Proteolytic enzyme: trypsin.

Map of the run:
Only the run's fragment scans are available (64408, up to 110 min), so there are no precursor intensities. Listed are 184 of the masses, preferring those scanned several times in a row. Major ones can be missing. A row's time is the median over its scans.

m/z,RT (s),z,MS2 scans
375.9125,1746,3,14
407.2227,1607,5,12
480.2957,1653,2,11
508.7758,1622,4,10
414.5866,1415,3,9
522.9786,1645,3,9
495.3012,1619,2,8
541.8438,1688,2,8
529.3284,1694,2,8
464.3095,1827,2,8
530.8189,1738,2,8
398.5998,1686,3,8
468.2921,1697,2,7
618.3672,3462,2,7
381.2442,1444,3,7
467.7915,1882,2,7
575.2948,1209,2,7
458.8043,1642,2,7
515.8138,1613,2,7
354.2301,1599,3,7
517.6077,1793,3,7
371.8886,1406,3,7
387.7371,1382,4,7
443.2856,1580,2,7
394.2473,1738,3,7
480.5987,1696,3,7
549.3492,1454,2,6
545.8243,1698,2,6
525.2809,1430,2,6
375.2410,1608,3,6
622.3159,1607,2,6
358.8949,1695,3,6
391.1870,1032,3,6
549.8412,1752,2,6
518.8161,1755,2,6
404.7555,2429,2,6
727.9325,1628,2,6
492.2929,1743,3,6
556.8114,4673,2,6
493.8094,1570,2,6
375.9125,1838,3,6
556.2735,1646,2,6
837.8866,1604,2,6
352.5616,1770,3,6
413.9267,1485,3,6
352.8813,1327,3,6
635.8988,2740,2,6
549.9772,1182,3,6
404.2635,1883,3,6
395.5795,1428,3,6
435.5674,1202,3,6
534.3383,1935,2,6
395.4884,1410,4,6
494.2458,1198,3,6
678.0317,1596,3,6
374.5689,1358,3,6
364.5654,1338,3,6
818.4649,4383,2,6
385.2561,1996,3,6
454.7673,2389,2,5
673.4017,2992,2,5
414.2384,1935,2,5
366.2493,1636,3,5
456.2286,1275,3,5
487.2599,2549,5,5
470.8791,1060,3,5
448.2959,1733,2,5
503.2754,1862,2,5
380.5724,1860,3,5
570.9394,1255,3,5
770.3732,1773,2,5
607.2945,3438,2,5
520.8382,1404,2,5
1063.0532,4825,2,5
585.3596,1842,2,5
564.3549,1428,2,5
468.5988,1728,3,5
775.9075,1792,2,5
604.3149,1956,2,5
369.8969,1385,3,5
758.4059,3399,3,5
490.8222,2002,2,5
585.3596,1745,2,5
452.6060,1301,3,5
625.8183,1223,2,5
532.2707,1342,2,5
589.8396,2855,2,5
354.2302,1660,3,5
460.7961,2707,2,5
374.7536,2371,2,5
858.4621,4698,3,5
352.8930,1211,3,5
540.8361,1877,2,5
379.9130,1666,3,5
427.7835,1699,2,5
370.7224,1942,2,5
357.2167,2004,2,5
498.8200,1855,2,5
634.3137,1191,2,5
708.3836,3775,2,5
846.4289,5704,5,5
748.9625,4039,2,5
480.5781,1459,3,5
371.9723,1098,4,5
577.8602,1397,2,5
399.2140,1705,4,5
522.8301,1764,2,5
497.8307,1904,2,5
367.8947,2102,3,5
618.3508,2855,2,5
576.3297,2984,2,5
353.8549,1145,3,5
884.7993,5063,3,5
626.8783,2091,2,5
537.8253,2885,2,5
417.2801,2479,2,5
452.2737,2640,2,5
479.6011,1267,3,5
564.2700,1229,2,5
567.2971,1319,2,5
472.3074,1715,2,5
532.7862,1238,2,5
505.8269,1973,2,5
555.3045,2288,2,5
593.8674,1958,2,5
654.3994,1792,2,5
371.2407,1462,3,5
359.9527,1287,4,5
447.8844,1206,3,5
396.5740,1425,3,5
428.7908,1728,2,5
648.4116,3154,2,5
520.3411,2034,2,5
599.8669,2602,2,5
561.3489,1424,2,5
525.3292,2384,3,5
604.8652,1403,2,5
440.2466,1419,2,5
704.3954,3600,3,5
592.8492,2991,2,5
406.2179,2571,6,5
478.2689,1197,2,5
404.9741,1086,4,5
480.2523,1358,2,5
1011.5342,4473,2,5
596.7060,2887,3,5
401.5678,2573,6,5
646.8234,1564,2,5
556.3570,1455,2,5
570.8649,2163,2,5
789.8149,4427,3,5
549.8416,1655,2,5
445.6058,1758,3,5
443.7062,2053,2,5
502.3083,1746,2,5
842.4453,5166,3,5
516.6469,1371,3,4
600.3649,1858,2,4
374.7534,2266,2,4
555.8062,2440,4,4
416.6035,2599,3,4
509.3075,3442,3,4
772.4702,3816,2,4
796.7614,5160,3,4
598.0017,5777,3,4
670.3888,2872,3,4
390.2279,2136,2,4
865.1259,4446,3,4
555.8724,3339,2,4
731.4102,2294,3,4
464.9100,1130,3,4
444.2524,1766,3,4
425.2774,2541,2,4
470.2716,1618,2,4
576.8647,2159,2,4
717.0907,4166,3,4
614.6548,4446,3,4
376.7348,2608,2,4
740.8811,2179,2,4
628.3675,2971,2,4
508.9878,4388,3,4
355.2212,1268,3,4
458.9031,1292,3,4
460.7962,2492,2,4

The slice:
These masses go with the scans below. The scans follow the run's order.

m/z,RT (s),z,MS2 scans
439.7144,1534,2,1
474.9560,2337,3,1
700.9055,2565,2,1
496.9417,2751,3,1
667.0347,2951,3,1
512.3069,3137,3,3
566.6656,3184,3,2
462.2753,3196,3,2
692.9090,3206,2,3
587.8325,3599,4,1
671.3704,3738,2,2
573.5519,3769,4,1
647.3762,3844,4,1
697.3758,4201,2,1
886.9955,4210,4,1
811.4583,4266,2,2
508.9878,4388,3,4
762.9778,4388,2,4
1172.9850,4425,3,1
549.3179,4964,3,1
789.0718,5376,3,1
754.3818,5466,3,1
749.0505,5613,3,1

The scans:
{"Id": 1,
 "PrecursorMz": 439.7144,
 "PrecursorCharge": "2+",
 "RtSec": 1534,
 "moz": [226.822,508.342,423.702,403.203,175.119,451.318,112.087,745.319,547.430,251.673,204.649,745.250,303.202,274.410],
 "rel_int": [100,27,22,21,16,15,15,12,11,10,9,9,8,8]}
Putative peptide: not identified

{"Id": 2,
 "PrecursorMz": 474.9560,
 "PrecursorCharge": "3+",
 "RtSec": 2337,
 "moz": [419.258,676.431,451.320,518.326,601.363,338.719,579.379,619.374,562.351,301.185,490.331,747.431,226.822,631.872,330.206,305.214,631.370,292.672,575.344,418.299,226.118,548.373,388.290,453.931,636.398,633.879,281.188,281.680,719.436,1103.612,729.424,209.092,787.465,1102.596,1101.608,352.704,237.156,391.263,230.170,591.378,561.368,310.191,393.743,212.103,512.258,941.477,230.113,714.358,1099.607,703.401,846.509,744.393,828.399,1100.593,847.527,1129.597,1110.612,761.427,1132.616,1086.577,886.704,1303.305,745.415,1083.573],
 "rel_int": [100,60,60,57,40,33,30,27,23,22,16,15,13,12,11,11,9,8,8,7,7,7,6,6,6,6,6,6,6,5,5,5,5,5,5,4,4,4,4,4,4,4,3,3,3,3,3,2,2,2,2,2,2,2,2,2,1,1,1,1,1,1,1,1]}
Putative peptide: [TMTpro]-NVTQPQK[TMTpro] (very high, 99%)
Peak annotations:
mz,ion
212.103,internal TQ-H2O
226.118,internal QP
230.113,internal TQ
281.680,y2-NH3++
305.214,cleaved tag
330.206,y3-NH3++
338.719,y3++
391.263,a1
419.258,b1
451.320,y1
490.331,a2
518.326,b2
561.368,y2-H2O
562.351,y2-NH3
579.379,y2
591.378,a3
601.363,b3-H2O
619.374,b3
676.431,y3
719.436,a4
729.424,b4-H2O
747.431,b4
787.465,y4-NH3

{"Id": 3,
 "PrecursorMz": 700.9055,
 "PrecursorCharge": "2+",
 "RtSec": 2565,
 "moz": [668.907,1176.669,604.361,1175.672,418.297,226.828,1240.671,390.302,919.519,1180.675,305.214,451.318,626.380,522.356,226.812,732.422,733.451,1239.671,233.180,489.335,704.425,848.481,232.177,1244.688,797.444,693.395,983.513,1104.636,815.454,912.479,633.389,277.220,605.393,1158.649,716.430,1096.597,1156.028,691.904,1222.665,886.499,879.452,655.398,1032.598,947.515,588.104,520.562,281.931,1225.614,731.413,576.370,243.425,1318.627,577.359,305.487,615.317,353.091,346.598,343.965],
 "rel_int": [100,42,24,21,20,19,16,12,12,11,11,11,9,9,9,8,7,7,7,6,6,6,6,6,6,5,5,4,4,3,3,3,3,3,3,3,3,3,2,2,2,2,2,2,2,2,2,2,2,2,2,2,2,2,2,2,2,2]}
Putative peptide: [TMTpro]-IADQM[Oxidation]AK[TMTpro] (very high, 99%)
Peak annotations:
mz,ion
305.214,cleaved tag
390.302,a1
418.297,b1
451.318,y1
489.335,b2
522.356,y2
576.370,a3
604.361,b3
605.393,y3-CH4SO
668.907,precursor-CH4SO++
691.904,precursor-H2O++
704.425,a4
732.422,b4
733.451,y4-CH4SO
797.444,y4
815.454,b5-CH4SO
848.481,y5-CH4SO
879.452,b5
886.499,b6-CH4SO
912.479,y5
919.519,y6-CH4SO
983.513,y6

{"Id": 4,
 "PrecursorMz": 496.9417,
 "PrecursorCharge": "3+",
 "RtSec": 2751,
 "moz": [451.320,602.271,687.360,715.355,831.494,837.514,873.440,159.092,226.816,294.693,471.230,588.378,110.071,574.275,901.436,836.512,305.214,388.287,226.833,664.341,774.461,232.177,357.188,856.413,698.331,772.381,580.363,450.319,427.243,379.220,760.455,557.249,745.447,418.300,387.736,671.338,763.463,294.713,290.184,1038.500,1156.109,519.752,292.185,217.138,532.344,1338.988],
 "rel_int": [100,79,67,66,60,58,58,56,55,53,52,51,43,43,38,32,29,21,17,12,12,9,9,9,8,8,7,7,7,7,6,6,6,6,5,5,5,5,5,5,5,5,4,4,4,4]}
Putative peptide: RAENMLWHK[TMTpro] (very high, 98%)
Peak annotations:
mz,ion
110.071,imm H
159.092,imm W
294.693,y2++
305.214,cleaved tag
357.188,b3
379.220,y3-NH3++
387.736,y3++
451.320,y1
471.230,b4
519.752,b8++
574.275,a5
588.378,y2
602.271,b5
687.360,a6
698.331,b6-NH3
715.355,b6
774.461,y3
873.440,a7
901.436,b7
1038.500,b8

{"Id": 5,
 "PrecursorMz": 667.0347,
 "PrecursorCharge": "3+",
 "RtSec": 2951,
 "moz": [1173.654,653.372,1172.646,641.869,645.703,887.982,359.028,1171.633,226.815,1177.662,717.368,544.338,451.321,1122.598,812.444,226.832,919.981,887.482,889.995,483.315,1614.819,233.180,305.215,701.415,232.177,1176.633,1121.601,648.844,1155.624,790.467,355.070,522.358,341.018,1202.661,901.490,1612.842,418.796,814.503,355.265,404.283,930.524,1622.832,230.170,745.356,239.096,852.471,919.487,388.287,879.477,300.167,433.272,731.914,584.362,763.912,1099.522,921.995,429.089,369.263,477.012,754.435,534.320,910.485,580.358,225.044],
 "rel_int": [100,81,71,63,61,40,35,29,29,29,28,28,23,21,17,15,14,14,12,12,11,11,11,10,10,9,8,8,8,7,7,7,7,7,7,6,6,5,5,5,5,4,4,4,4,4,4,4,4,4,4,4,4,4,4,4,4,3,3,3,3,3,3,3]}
Putative peptide: [TMTpro]-K[TMTpro]VEMADPM[Oxidation]VAQR (high, 90%)
Peak annotations:
mz,ion
305.215,cleaved tag
369.263,b1++
418.796,b2++
483.315,b3++
584.362,b5++
641.869,b6++
645.703,precursor-CH4SO+++
653.372,y6-CH4SO
717.368,y6
763.912,b8++
1099.522,y10-CH4SO

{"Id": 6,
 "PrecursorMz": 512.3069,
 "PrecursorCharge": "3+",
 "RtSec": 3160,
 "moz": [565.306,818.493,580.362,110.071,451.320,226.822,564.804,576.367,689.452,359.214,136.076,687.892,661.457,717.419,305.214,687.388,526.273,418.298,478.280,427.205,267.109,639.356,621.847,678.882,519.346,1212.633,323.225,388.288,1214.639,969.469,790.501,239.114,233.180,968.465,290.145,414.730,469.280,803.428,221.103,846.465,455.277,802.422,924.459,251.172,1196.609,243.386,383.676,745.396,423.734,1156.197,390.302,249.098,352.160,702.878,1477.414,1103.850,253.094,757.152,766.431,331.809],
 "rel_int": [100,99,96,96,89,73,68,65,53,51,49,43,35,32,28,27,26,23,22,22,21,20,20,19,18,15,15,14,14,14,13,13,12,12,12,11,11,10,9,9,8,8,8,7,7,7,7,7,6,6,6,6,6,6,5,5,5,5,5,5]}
Putative peptide: [TMTpro]-LTGLEHEK[TMTpro] (very high, 99%)
Peak annotations:
mz,ion
110.071,imm H
239.114,internal EH-CO
249.098,internal EH-H2O
267.109,internal EH
305.214,cleaved tag
359.214,y3++
390.302,a1
414.730,y4-H2O++
418.298,b1
423.734,y4++
451.320,y1
478.280,b6++
519.346,b2
576.367,b3
580.362,y2
661.457,a4
689.452,b4
717.419,y3
790.501,a5
818.493,b5
846.465,y4

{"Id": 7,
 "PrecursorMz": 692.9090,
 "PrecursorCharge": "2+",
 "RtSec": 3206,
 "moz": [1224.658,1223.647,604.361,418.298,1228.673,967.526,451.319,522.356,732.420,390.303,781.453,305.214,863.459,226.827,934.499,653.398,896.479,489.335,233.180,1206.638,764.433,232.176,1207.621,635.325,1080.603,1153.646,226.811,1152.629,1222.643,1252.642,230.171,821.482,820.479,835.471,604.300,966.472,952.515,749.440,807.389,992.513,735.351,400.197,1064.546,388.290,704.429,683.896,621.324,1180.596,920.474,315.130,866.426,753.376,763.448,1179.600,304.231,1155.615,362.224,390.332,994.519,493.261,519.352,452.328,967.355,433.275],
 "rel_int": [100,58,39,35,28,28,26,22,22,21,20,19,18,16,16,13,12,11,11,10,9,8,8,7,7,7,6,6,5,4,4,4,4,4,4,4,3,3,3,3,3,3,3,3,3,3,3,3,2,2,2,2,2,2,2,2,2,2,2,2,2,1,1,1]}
Against scan 3, the neutral mass is about 15.99 Da lighter. Recurring here: that scan's b1, b2, b3, b4, y1 and y2. Moved by the same mass: that scan's b5 to 863.459, y4 to 781.453, y5 to 896.479, y6 to 967.526.
Putative peptide: [TMTpro]-IADQMAK[TMTpro] (very high, 99%)
Peak annotations:
mz,ion
305.214,cleaved tag
315.130,internal ADQ
390.303,a1
418.298,b1
451.319,y1
489.335,b2
522.356,y2
604.361,b3
653.398,y3
704.429,a4
732.420,b4
763.448,y4-H2O
764.433,y4-NH3
781.453,y4
835.471,a5
863.459,b5
896.479,y5
934.499,b6
967.526,y6

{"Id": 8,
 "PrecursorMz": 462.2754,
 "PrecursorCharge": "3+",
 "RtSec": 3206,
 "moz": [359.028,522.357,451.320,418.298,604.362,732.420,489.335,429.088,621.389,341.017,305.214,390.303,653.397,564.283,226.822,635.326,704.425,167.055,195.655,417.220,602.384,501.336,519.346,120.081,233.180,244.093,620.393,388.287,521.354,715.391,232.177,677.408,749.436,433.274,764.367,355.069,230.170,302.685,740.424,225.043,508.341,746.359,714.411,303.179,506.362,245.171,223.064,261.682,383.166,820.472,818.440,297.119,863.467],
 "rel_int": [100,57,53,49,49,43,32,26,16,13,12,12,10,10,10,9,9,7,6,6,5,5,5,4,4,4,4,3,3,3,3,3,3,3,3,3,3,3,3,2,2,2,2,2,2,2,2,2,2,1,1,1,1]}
The same neutral mass as scan 7, in a different charge state and at about the same time. Recurring here: scan 7's b1, b2, b3, b4, b5, y1, y2 and y3.
Putative peptide: [TMTpro]-IADQMAK[TMTpro] (very high, 99%)
Peak annotations:
mz,ion
244.093,internal DQ
261.682,y2++
305.214,cleaved tag
390.303,a1
418.298,b1
451.320,y1
489.335,b2
522.357,y2
604.362,b3
653.397,y3
704.425,a4
714.411,b4-H2O
715.391,b4-NH3
732.420,b4
863.467,b5
Probably mixed in: [TMTpro]-ITTEAFNQR (3+), giving y2 303.179, y3 417.220, b2 519.346, b3 620.393, y5 635.326, b4 749.436, y6 764.367, b5 820.472

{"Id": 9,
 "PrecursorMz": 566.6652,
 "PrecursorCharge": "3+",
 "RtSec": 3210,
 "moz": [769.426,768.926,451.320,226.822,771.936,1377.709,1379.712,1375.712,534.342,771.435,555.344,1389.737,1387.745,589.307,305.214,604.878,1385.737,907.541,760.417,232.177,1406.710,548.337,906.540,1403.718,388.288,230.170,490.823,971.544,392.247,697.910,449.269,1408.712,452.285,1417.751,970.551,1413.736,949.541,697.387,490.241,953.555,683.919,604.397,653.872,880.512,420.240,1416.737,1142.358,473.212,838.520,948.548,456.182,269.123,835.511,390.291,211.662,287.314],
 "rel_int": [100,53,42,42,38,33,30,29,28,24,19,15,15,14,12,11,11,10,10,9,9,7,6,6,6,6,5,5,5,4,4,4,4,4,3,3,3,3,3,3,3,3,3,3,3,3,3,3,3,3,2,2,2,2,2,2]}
Putative peptide: [TMTpro]-SGVK[TMTpro]EVWER (high, 90%)
Peak annotations:
mz,ion
305.214,cleaved tag
392.247,b1
449.269,b2
473.212,y3-NH3
490.241,y3
490.823,b4++
548.337,b3
555.344,b5++
589.307,y4
604.878,b6++
653.872,y8++
697.910,b7++

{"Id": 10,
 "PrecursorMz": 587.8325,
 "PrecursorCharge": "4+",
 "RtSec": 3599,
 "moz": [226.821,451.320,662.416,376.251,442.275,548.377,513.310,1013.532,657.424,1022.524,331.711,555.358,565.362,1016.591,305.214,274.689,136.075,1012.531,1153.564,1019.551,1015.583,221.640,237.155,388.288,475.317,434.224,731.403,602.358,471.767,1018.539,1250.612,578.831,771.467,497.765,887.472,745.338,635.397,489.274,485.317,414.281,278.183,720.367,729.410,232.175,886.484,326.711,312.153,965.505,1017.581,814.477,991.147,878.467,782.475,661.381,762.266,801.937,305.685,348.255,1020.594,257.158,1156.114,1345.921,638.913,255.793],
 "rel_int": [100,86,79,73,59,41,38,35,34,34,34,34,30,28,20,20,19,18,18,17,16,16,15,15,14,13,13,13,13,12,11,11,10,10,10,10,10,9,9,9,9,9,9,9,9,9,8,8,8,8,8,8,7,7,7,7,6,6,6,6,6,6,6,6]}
Putative peptide: [TMTpro]-APLANNGSVLEQSTPNK[TMTpro] (high, 90%)
Peak annotations:
mz,ion
305.214,cleaved tag
331.711,y3++
348.255,a1
376.251,b1
451.320,y1
565.362,y2
657.424,b4
662.416,y3
771.467,b5
1012.531,b8-NH3
Probably mixed in: [TMTpro]-HAPMGSFEINVTR (3+), giving y4 489.274, b2 513.310, y5 602.358, y6 731.403, y7 878.467, y8 965.505, y9 1022.524, y10 1153.564, y11 1250.612

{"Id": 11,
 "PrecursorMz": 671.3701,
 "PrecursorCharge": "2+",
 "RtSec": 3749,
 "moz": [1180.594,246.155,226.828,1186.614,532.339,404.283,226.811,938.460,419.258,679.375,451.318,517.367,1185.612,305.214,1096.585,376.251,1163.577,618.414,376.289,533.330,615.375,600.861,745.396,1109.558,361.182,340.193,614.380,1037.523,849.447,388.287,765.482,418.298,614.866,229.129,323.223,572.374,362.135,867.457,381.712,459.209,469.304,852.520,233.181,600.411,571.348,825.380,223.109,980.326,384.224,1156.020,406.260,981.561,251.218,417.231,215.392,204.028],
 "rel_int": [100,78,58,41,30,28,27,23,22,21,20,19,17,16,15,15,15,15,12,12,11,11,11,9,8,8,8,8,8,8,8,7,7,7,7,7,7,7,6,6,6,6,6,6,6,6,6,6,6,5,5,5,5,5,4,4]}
Putative peptide: [TMTpro]-VITFSEDAR (low, 50%); alternatively [TMTpro]-VLTFSEDAR (low, 50%)
Peak annotations, taking the likeliest candidate:
mz,ion
229.129,y2-NH3
246.155,y2
305.214,cleaved tag
361.182,y3
376.289,a1
404.283,b1
517.367,b2
600.411,b3-H2O
618.414,b3
765.482,b4
825.380,y7
852.520,b5
938.460,y8
981.561,b6
1096.585,b7

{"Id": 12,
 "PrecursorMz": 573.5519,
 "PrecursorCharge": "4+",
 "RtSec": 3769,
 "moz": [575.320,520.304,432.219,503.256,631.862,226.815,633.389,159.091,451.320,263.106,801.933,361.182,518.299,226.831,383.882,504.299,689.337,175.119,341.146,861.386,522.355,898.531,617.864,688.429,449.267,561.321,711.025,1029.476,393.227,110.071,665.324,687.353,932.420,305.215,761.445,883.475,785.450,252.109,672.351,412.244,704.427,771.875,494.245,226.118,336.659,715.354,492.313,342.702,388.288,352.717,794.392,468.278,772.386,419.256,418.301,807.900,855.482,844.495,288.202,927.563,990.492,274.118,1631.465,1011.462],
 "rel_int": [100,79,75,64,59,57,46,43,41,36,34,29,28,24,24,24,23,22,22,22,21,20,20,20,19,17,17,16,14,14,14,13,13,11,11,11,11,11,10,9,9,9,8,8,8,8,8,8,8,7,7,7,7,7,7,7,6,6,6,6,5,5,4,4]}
Putative peptide: [TMTpro]-LEHTLHNLPAGDWAAGER (very high, 99%)
Peak annotations:
mz,ion
110.071,imm H
159.091,imm W
175.119,y1
226.118,internal PAG
252.109,internal HN
305.215,cleaved tag
336.659,y6-NH3++
341.146,internal PAGD
342.702,b3++
361.182,y3
383.882,b7+++
393.227,b4++
418.301,b1
432.219,y4
503.256,y5
518.299,b6++
575.320,b7++
631.862,b8++
689.337,y6
785.450,b4
801.933,b12++
861.386,y8
898.531,b5
932.420,y9
1011.462,y10-H2O
1029.476,y10

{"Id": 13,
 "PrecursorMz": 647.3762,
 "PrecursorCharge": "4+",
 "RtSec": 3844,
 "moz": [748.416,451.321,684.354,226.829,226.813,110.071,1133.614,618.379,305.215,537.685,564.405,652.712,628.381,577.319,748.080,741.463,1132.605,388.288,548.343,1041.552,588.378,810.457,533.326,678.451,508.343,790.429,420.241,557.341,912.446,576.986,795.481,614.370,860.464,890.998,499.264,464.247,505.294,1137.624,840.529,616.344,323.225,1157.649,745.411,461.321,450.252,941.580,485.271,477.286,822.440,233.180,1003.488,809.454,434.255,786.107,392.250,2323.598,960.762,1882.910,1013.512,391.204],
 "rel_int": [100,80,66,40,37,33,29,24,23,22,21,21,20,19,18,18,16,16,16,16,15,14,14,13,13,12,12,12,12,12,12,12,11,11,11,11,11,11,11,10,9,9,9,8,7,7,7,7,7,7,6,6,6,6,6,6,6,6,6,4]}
Putative peptide: [TMTpro]-DLPTEHK[TMTpro]SETVIAATLPR (very high, 98%)
Peak annotations:
mz,ion
110.071,imm H
305.215,cleaved tag
392.250,a1
420.241,b1
477.286,b7+++
499.264,b6++
533.326,b2
557.341,y5
628.381,y6
741.463,y7
795.481,y12++
840.529,y8
860.464,b5
941.580,y9
1157.649,y11

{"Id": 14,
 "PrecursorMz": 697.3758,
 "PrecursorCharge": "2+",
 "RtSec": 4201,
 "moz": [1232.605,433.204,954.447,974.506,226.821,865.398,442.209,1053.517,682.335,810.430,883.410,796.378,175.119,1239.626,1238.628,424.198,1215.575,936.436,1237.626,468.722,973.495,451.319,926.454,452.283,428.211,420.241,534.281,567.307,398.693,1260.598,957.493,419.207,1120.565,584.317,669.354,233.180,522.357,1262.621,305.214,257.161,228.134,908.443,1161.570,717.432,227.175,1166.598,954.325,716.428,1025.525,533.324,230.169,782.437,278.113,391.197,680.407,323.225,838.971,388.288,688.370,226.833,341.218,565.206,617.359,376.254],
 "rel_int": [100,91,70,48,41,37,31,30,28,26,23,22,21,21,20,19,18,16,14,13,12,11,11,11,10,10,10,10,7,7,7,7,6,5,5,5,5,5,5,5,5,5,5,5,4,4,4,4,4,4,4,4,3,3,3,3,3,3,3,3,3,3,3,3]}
Putative peptide: [TMTpro]-DNYIYFVR (very high, 99%)
Peak annotations:
mz,ion
175.119,y1
257.161,y2-NH3
305.214,cleaved tag
420.241,b1
534.281,b2
584.317,y4
669.354,a3
688.370,precursor-H2O++
782.437,a4
810.430,b4
973.495,b5
974.506,y7
1120.565,b6

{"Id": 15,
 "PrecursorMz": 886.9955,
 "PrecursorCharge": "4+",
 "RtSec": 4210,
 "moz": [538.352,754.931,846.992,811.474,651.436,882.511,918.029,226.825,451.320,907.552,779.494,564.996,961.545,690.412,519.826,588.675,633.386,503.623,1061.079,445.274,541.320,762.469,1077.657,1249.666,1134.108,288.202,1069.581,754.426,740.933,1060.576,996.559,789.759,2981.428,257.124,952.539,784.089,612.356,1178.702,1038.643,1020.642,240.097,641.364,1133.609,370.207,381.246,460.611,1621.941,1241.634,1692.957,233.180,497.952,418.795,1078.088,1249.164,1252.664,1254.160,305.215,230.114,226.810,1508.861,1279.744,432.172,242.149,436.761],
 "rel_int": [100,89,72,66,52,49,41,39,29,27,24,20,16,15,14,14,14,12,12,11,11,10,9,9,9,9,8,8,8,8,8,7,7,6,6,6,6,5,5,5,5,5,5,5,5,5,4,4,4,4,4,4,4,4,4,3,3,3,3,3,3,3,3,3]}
Putative peptide: [TMTpro]-K[TMTpro]VSDLNNEIAAASSEQTTGIQQISK[TMTpro] (very high, 99%)
Peak annotations:
mz,ion
230.114,internal QT
242.149,internal IQ
257.124,internal QQ
305.215,cleaved tag
370.207,internal IQQ
381.246,y4-H2O++
418.795,b2++
432.172,internal SSEQ
445.274,y5-H2O++
451.320,y1
519.826,b4++
538.352,y2
633.386,b6++
651.436,y3
690.412,b7++
754.931,b8++
762.469,y4-NH3
779.494,y4
811.474,b9++
846.992,b10++
882.511,b11++
907.552,y5
918.029,b12++
952.539,b13-H2O++
961.545,b13++
1020.642,y6
1038.643,b4
1060.576,b15-H2O++
1061.079,b15-H2O++ isotope
1069.581,b15++
1077.657,y7
1133.609,b16++
1134.108,b16++ isotope
1178.702,y8
1254.160,y21++
1279.744,y9
1508.861,b8
1621.941,b9

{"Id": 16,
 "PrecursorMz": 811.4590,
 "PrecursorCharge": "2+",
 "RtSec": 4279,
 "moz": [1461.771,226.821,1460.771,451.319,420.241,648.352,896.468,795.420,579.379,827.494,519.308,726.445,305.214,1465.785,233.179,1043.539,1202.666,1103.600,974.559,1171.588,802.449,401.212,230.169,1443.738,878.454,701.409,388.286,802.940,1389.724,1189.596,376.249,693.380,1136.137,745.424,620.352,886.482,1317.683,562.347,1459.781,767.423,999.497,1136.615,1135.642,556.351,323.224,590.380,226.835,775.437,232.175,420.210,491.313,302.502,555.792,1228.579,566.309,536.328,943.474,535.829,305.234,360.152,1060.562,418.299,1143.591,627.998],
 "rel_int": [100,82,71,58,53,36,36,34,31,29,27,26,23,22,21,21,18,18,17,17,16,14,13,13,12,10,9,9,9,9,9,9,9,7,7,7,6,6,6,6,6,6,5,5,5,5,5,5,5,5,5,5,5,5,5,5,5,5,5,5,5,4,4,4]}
Putative peptide: [TMTpro]-DVEFTFQK[TMTpro] (very high, 99%)
Peak annotations:
mz,ion
305.214,cleaved tag
420.241,b1
451.319,y1
491.313,a2
519.308,b2
562.347,y2-NH3
579.379,y2
620.352,a3
648.352,b3
726.445,y3
767.423,a4
795.420,b4
802.449,precursor-H2O++
802.940,precursor-NH3++
827.494,y4
878.454,b5-H2O
896.468,b5
974.559,y5
1043.539,b6
1103.600,y6
1143.591,a7
1171.588,b7
1202.666,y7

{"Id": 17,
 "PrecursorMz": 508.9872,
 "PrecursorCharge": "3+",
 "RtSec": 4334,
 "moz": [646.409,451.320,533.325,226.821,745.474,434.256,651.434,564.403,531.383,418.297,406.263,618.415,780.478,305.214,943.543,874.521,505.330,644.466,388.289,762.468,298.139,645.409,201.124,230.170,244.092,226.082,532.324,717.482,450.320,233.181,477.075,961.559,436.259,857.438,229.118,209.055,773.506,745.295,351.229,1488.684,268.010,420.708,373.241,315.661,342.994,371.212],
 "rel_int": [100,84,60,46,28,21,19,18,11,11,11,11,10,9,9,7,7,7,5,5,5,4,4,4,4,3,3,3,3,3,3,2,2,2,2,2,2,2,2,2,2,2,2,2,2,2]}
Putative peptide: [TMTpro]-EVLVESLK[TMTpro] (very high, 99%)
Peak annotations:
mz,ion
201.124,internal SL
229.118,internal VE
305.214,cleaved tag
406.263,a1
434.256,b1
451.320,y1
505.330,a2
533.325,b2
564.403,y2
618.415,a3
646.409,b3
651.434,y3
717.482,a4
745.474,b4
762.468,y4-H2O
780.478,y4
874.521,b5
943.543,b6-H2O
961.559,b6

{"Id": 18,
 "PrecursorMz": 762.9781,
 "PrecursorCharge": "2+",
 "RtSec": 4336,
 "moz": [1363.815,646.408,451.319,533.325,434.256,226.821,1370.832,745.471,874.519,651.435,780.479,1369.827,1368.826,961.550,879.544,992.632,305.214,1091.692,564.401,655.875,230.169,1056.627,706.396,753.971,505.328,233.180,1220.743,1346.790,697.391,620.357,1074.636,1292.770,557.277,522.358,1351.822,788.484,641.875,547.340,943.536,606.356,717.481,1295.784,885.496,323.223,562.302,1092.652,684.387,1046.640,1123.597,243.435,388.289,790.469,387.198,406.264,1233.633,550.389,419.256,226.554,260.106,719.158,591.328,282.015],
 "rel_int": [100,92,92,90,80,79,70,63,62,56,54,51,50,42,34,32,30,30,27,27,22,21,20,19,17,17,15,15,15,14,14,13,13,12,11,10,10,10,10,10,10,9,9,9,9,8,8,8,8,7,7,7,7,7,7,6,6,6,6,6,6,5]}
Same neutral mass as scan 17, in a different charge state and at about the same time. Shared peaks include that scan's b3, b4, b5, b6, y1, y2, y3 and y4.
Putative peptide: [TMTpro]-EVLVESLK[TMTpro] (very high, 99%)
Peak annotations:
mz,ion
305.214,cleaved tag
406.264,a1
434.256,b1
451.319,y1
505.328,a2
533.325,b2
564.401,y2
646.408,b3
651.435,y3
717.481,a4
745.471,b4
753.971,precursor-H2O++
780.479,y4
874.519,b5
879.544,y5
943.536,b6-H2O
961.550,b6
992.632,y6
1046.640,a7
1056.627,b7-H2O
1074.636,b7
1091.692,y7

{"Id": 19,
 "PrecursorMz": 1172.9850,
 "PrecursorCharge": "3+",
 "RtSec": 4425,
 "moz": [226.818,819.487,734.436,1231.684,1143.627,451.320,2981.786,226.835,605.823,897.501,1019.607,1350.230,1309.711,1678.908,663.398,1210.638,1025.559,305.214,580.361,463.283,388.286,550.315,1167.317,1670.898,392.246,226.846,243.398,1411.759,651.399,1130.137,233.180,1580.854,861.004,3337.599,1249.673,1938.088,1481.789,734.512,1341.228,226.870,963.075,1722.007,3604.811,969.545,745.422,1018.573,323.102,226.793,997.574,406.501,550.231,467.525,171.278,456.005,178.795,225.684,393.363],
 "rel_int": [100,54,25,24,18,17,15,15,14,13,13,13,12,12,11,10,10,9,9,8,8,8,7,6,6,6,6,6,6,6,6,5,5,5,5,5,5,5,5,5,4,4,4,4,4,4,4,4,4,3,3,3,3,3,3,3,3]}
Putative peptide: [TMTpro]-SASLAYQNAVTAVSEGK[TMTpro]PDSIPAAEK[TMTpro] (very high, 99%)
Peak annotations:
mz,ion
305.214,cleaved tag
392.246,b1
451.320,y1
463.283,b2
550.315,b3
580.361,y2
651.399,y3
663.398,b4
734.436,b5
819.487,y5
861.004,y11++
897.501,b6
1018.573,y14++
1019.607,y7
1025.559,b7
1143.627,b17++
1167.317,precursor-NH3+++
1210.638,b9
1231.684,y9
1249.673,b19++
1309.711,b10
1341.228,b21-NH3++
1481.789,b12
1580.854,b13

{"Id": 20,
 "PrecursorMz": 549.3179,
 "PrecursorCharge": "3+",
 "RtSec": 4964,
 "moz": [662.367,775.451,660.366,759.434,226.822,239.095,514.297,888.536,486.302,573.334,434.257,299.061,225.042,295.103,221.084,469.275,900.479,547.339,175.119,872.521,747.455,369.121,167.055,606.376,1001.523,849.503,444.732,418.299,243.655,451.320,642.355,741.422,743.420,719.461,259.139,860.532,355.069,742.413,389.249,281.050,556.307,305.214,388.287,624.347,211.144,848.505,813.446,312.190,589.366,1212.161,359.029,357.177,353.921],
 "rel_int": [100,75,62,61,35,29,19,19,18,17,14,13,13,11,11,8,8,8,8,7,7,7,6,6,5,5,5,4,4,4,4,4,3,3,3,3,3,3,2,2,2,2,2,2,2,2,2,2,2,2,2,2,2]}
Putative peptide: none found

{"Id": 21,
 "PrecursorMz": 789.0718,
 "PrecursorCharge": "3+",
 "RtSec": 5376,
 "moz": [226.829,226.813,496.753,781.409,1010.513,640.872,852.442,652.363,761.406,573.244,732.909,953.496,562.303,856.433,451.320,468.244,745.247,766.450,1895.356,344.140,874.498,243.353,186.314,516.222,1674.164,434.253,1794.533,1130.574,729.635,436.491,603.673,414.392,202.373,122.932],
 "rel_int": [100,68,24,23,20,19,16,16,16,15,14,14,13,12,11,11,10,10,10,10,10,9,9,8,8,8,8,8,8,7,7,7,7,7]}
Putative peptide: [TMTpro]-EFAEATGIDSLAVAIGTAHGM (very high, 99%)
Peak annotations:
mz,ion
344.140,y3
434.253,b1
516.222,y5
573.244,y6
652.363,b3
781.409,b4
852.442,b5
856.433,y9
953.496,b6
1010.513,b7

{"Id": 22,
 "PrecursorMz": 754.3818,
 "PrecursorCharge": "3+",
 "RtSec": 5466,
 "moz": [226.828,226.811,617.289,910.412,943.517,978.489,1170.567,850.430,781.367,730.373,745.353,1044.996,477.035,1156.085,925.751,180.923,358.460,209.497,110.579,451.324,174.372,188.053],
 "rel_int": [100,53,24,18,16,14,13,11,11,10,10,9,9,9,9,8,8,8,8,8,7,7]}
Putative peptide: [TMTpro]-M[Oxidation]EAEELFLTFLPSEER (high, 90%)
Peak annotations:
mz,ion
617.289,y5
730.373,y6
781.367,b4
910.412,b5
978.489,y8
1170.567,b7

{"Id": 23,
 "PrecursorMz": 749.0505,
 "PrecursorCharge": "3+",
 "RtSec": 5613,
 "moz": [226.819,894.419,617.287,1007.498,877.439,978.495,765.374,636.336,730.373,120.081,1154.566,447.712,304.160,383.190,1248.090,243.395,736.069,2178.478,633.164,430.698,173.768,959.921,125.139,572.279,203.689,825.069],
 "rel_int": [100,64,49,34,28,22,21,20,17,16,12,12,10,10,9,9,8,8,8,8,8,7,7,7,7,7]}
Compared with scan 22, this peptide measures about 15.99 Da lighter. Shared peaks include that scan's y5, y6 and y8. Shifted by that mass: that scan's b4 to 765.374, b5 to 894.419, b7 to 1154.566.
Putative peptide: [TMTpro]-MEAEELFLTFLPSEER (very high, 99%)
Peak annotations:
mz,ion
120.081,imm F
304.160,y2
617.287,y5
636.336,b3
730.373,y6
765.374,b4
877.439,y7
894.419,b5
978.495,y8
1007.498,b6
1154.566,b7

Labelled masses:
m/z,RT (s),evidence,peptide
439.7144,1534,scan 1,no label
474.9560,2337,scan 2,[TMTpro]-NVTQPQK[TMTpro]
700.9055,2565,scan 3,[TMTpro]-IADQM[Oxidation]AK[TMTpro]
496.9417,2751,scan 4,RAENMLWHK[TMTpro]
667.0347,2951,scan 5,[TMTpro]-K[TMTpro]VEMADPM[Oxidation]VAQR
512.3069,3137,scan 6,[TMTpro]-LTGLEHEK[TMTpro]
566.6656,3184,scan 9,[TMTpro]-SGVK[TMTpro]EVWER
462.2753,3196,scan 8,[TMTpro]-IADQMAK[TMTpro]
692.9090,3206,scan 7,[TMTpro]-IADQMAK[TMTpro]
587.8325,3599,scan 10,[TMTpro]-APLANNGSVLEQSTPNK[TMTpro]
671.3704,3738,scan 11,[TMTpro]-VITFSEDAR (I or L uncertain)
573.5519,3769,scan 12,[TMTpro]-LEHTLHNLPAGDWAAGER
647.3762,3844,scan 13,[TMTpro]-DLPTEHK[TMTpro]SETVIAATLPR
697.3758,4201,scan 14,[TMTpro]-DNYIYFVR
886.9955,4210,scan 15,[TMTpro]-K[TMTpro]VSDLNNEIAAASSEQTTGIQQISK[TMTpro]
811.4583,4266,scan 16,[TMTpro]-DVEFTFQK[TMTpro]
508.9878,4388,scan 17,[TMTpro]-EVLVESLK[TMTpro]
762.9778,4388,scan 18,[TMTpro]-EVLVESLK[TMTpro]
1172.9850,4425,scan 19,[TMTpro]-SASLAYQNAVTAVSEGK[TMTpro]PDSIPAAEK[TMTpro]
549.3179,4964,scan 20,no label
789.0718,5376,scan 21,[TMTpro]-EFAEATGIDSLAVAIGTAHGM
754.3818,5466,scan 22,[TMTpro]-M[Oxidation]EAEELFLTFLPSEER
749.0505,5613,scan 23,[TMTpro]-MEAEELFLTFLPSEER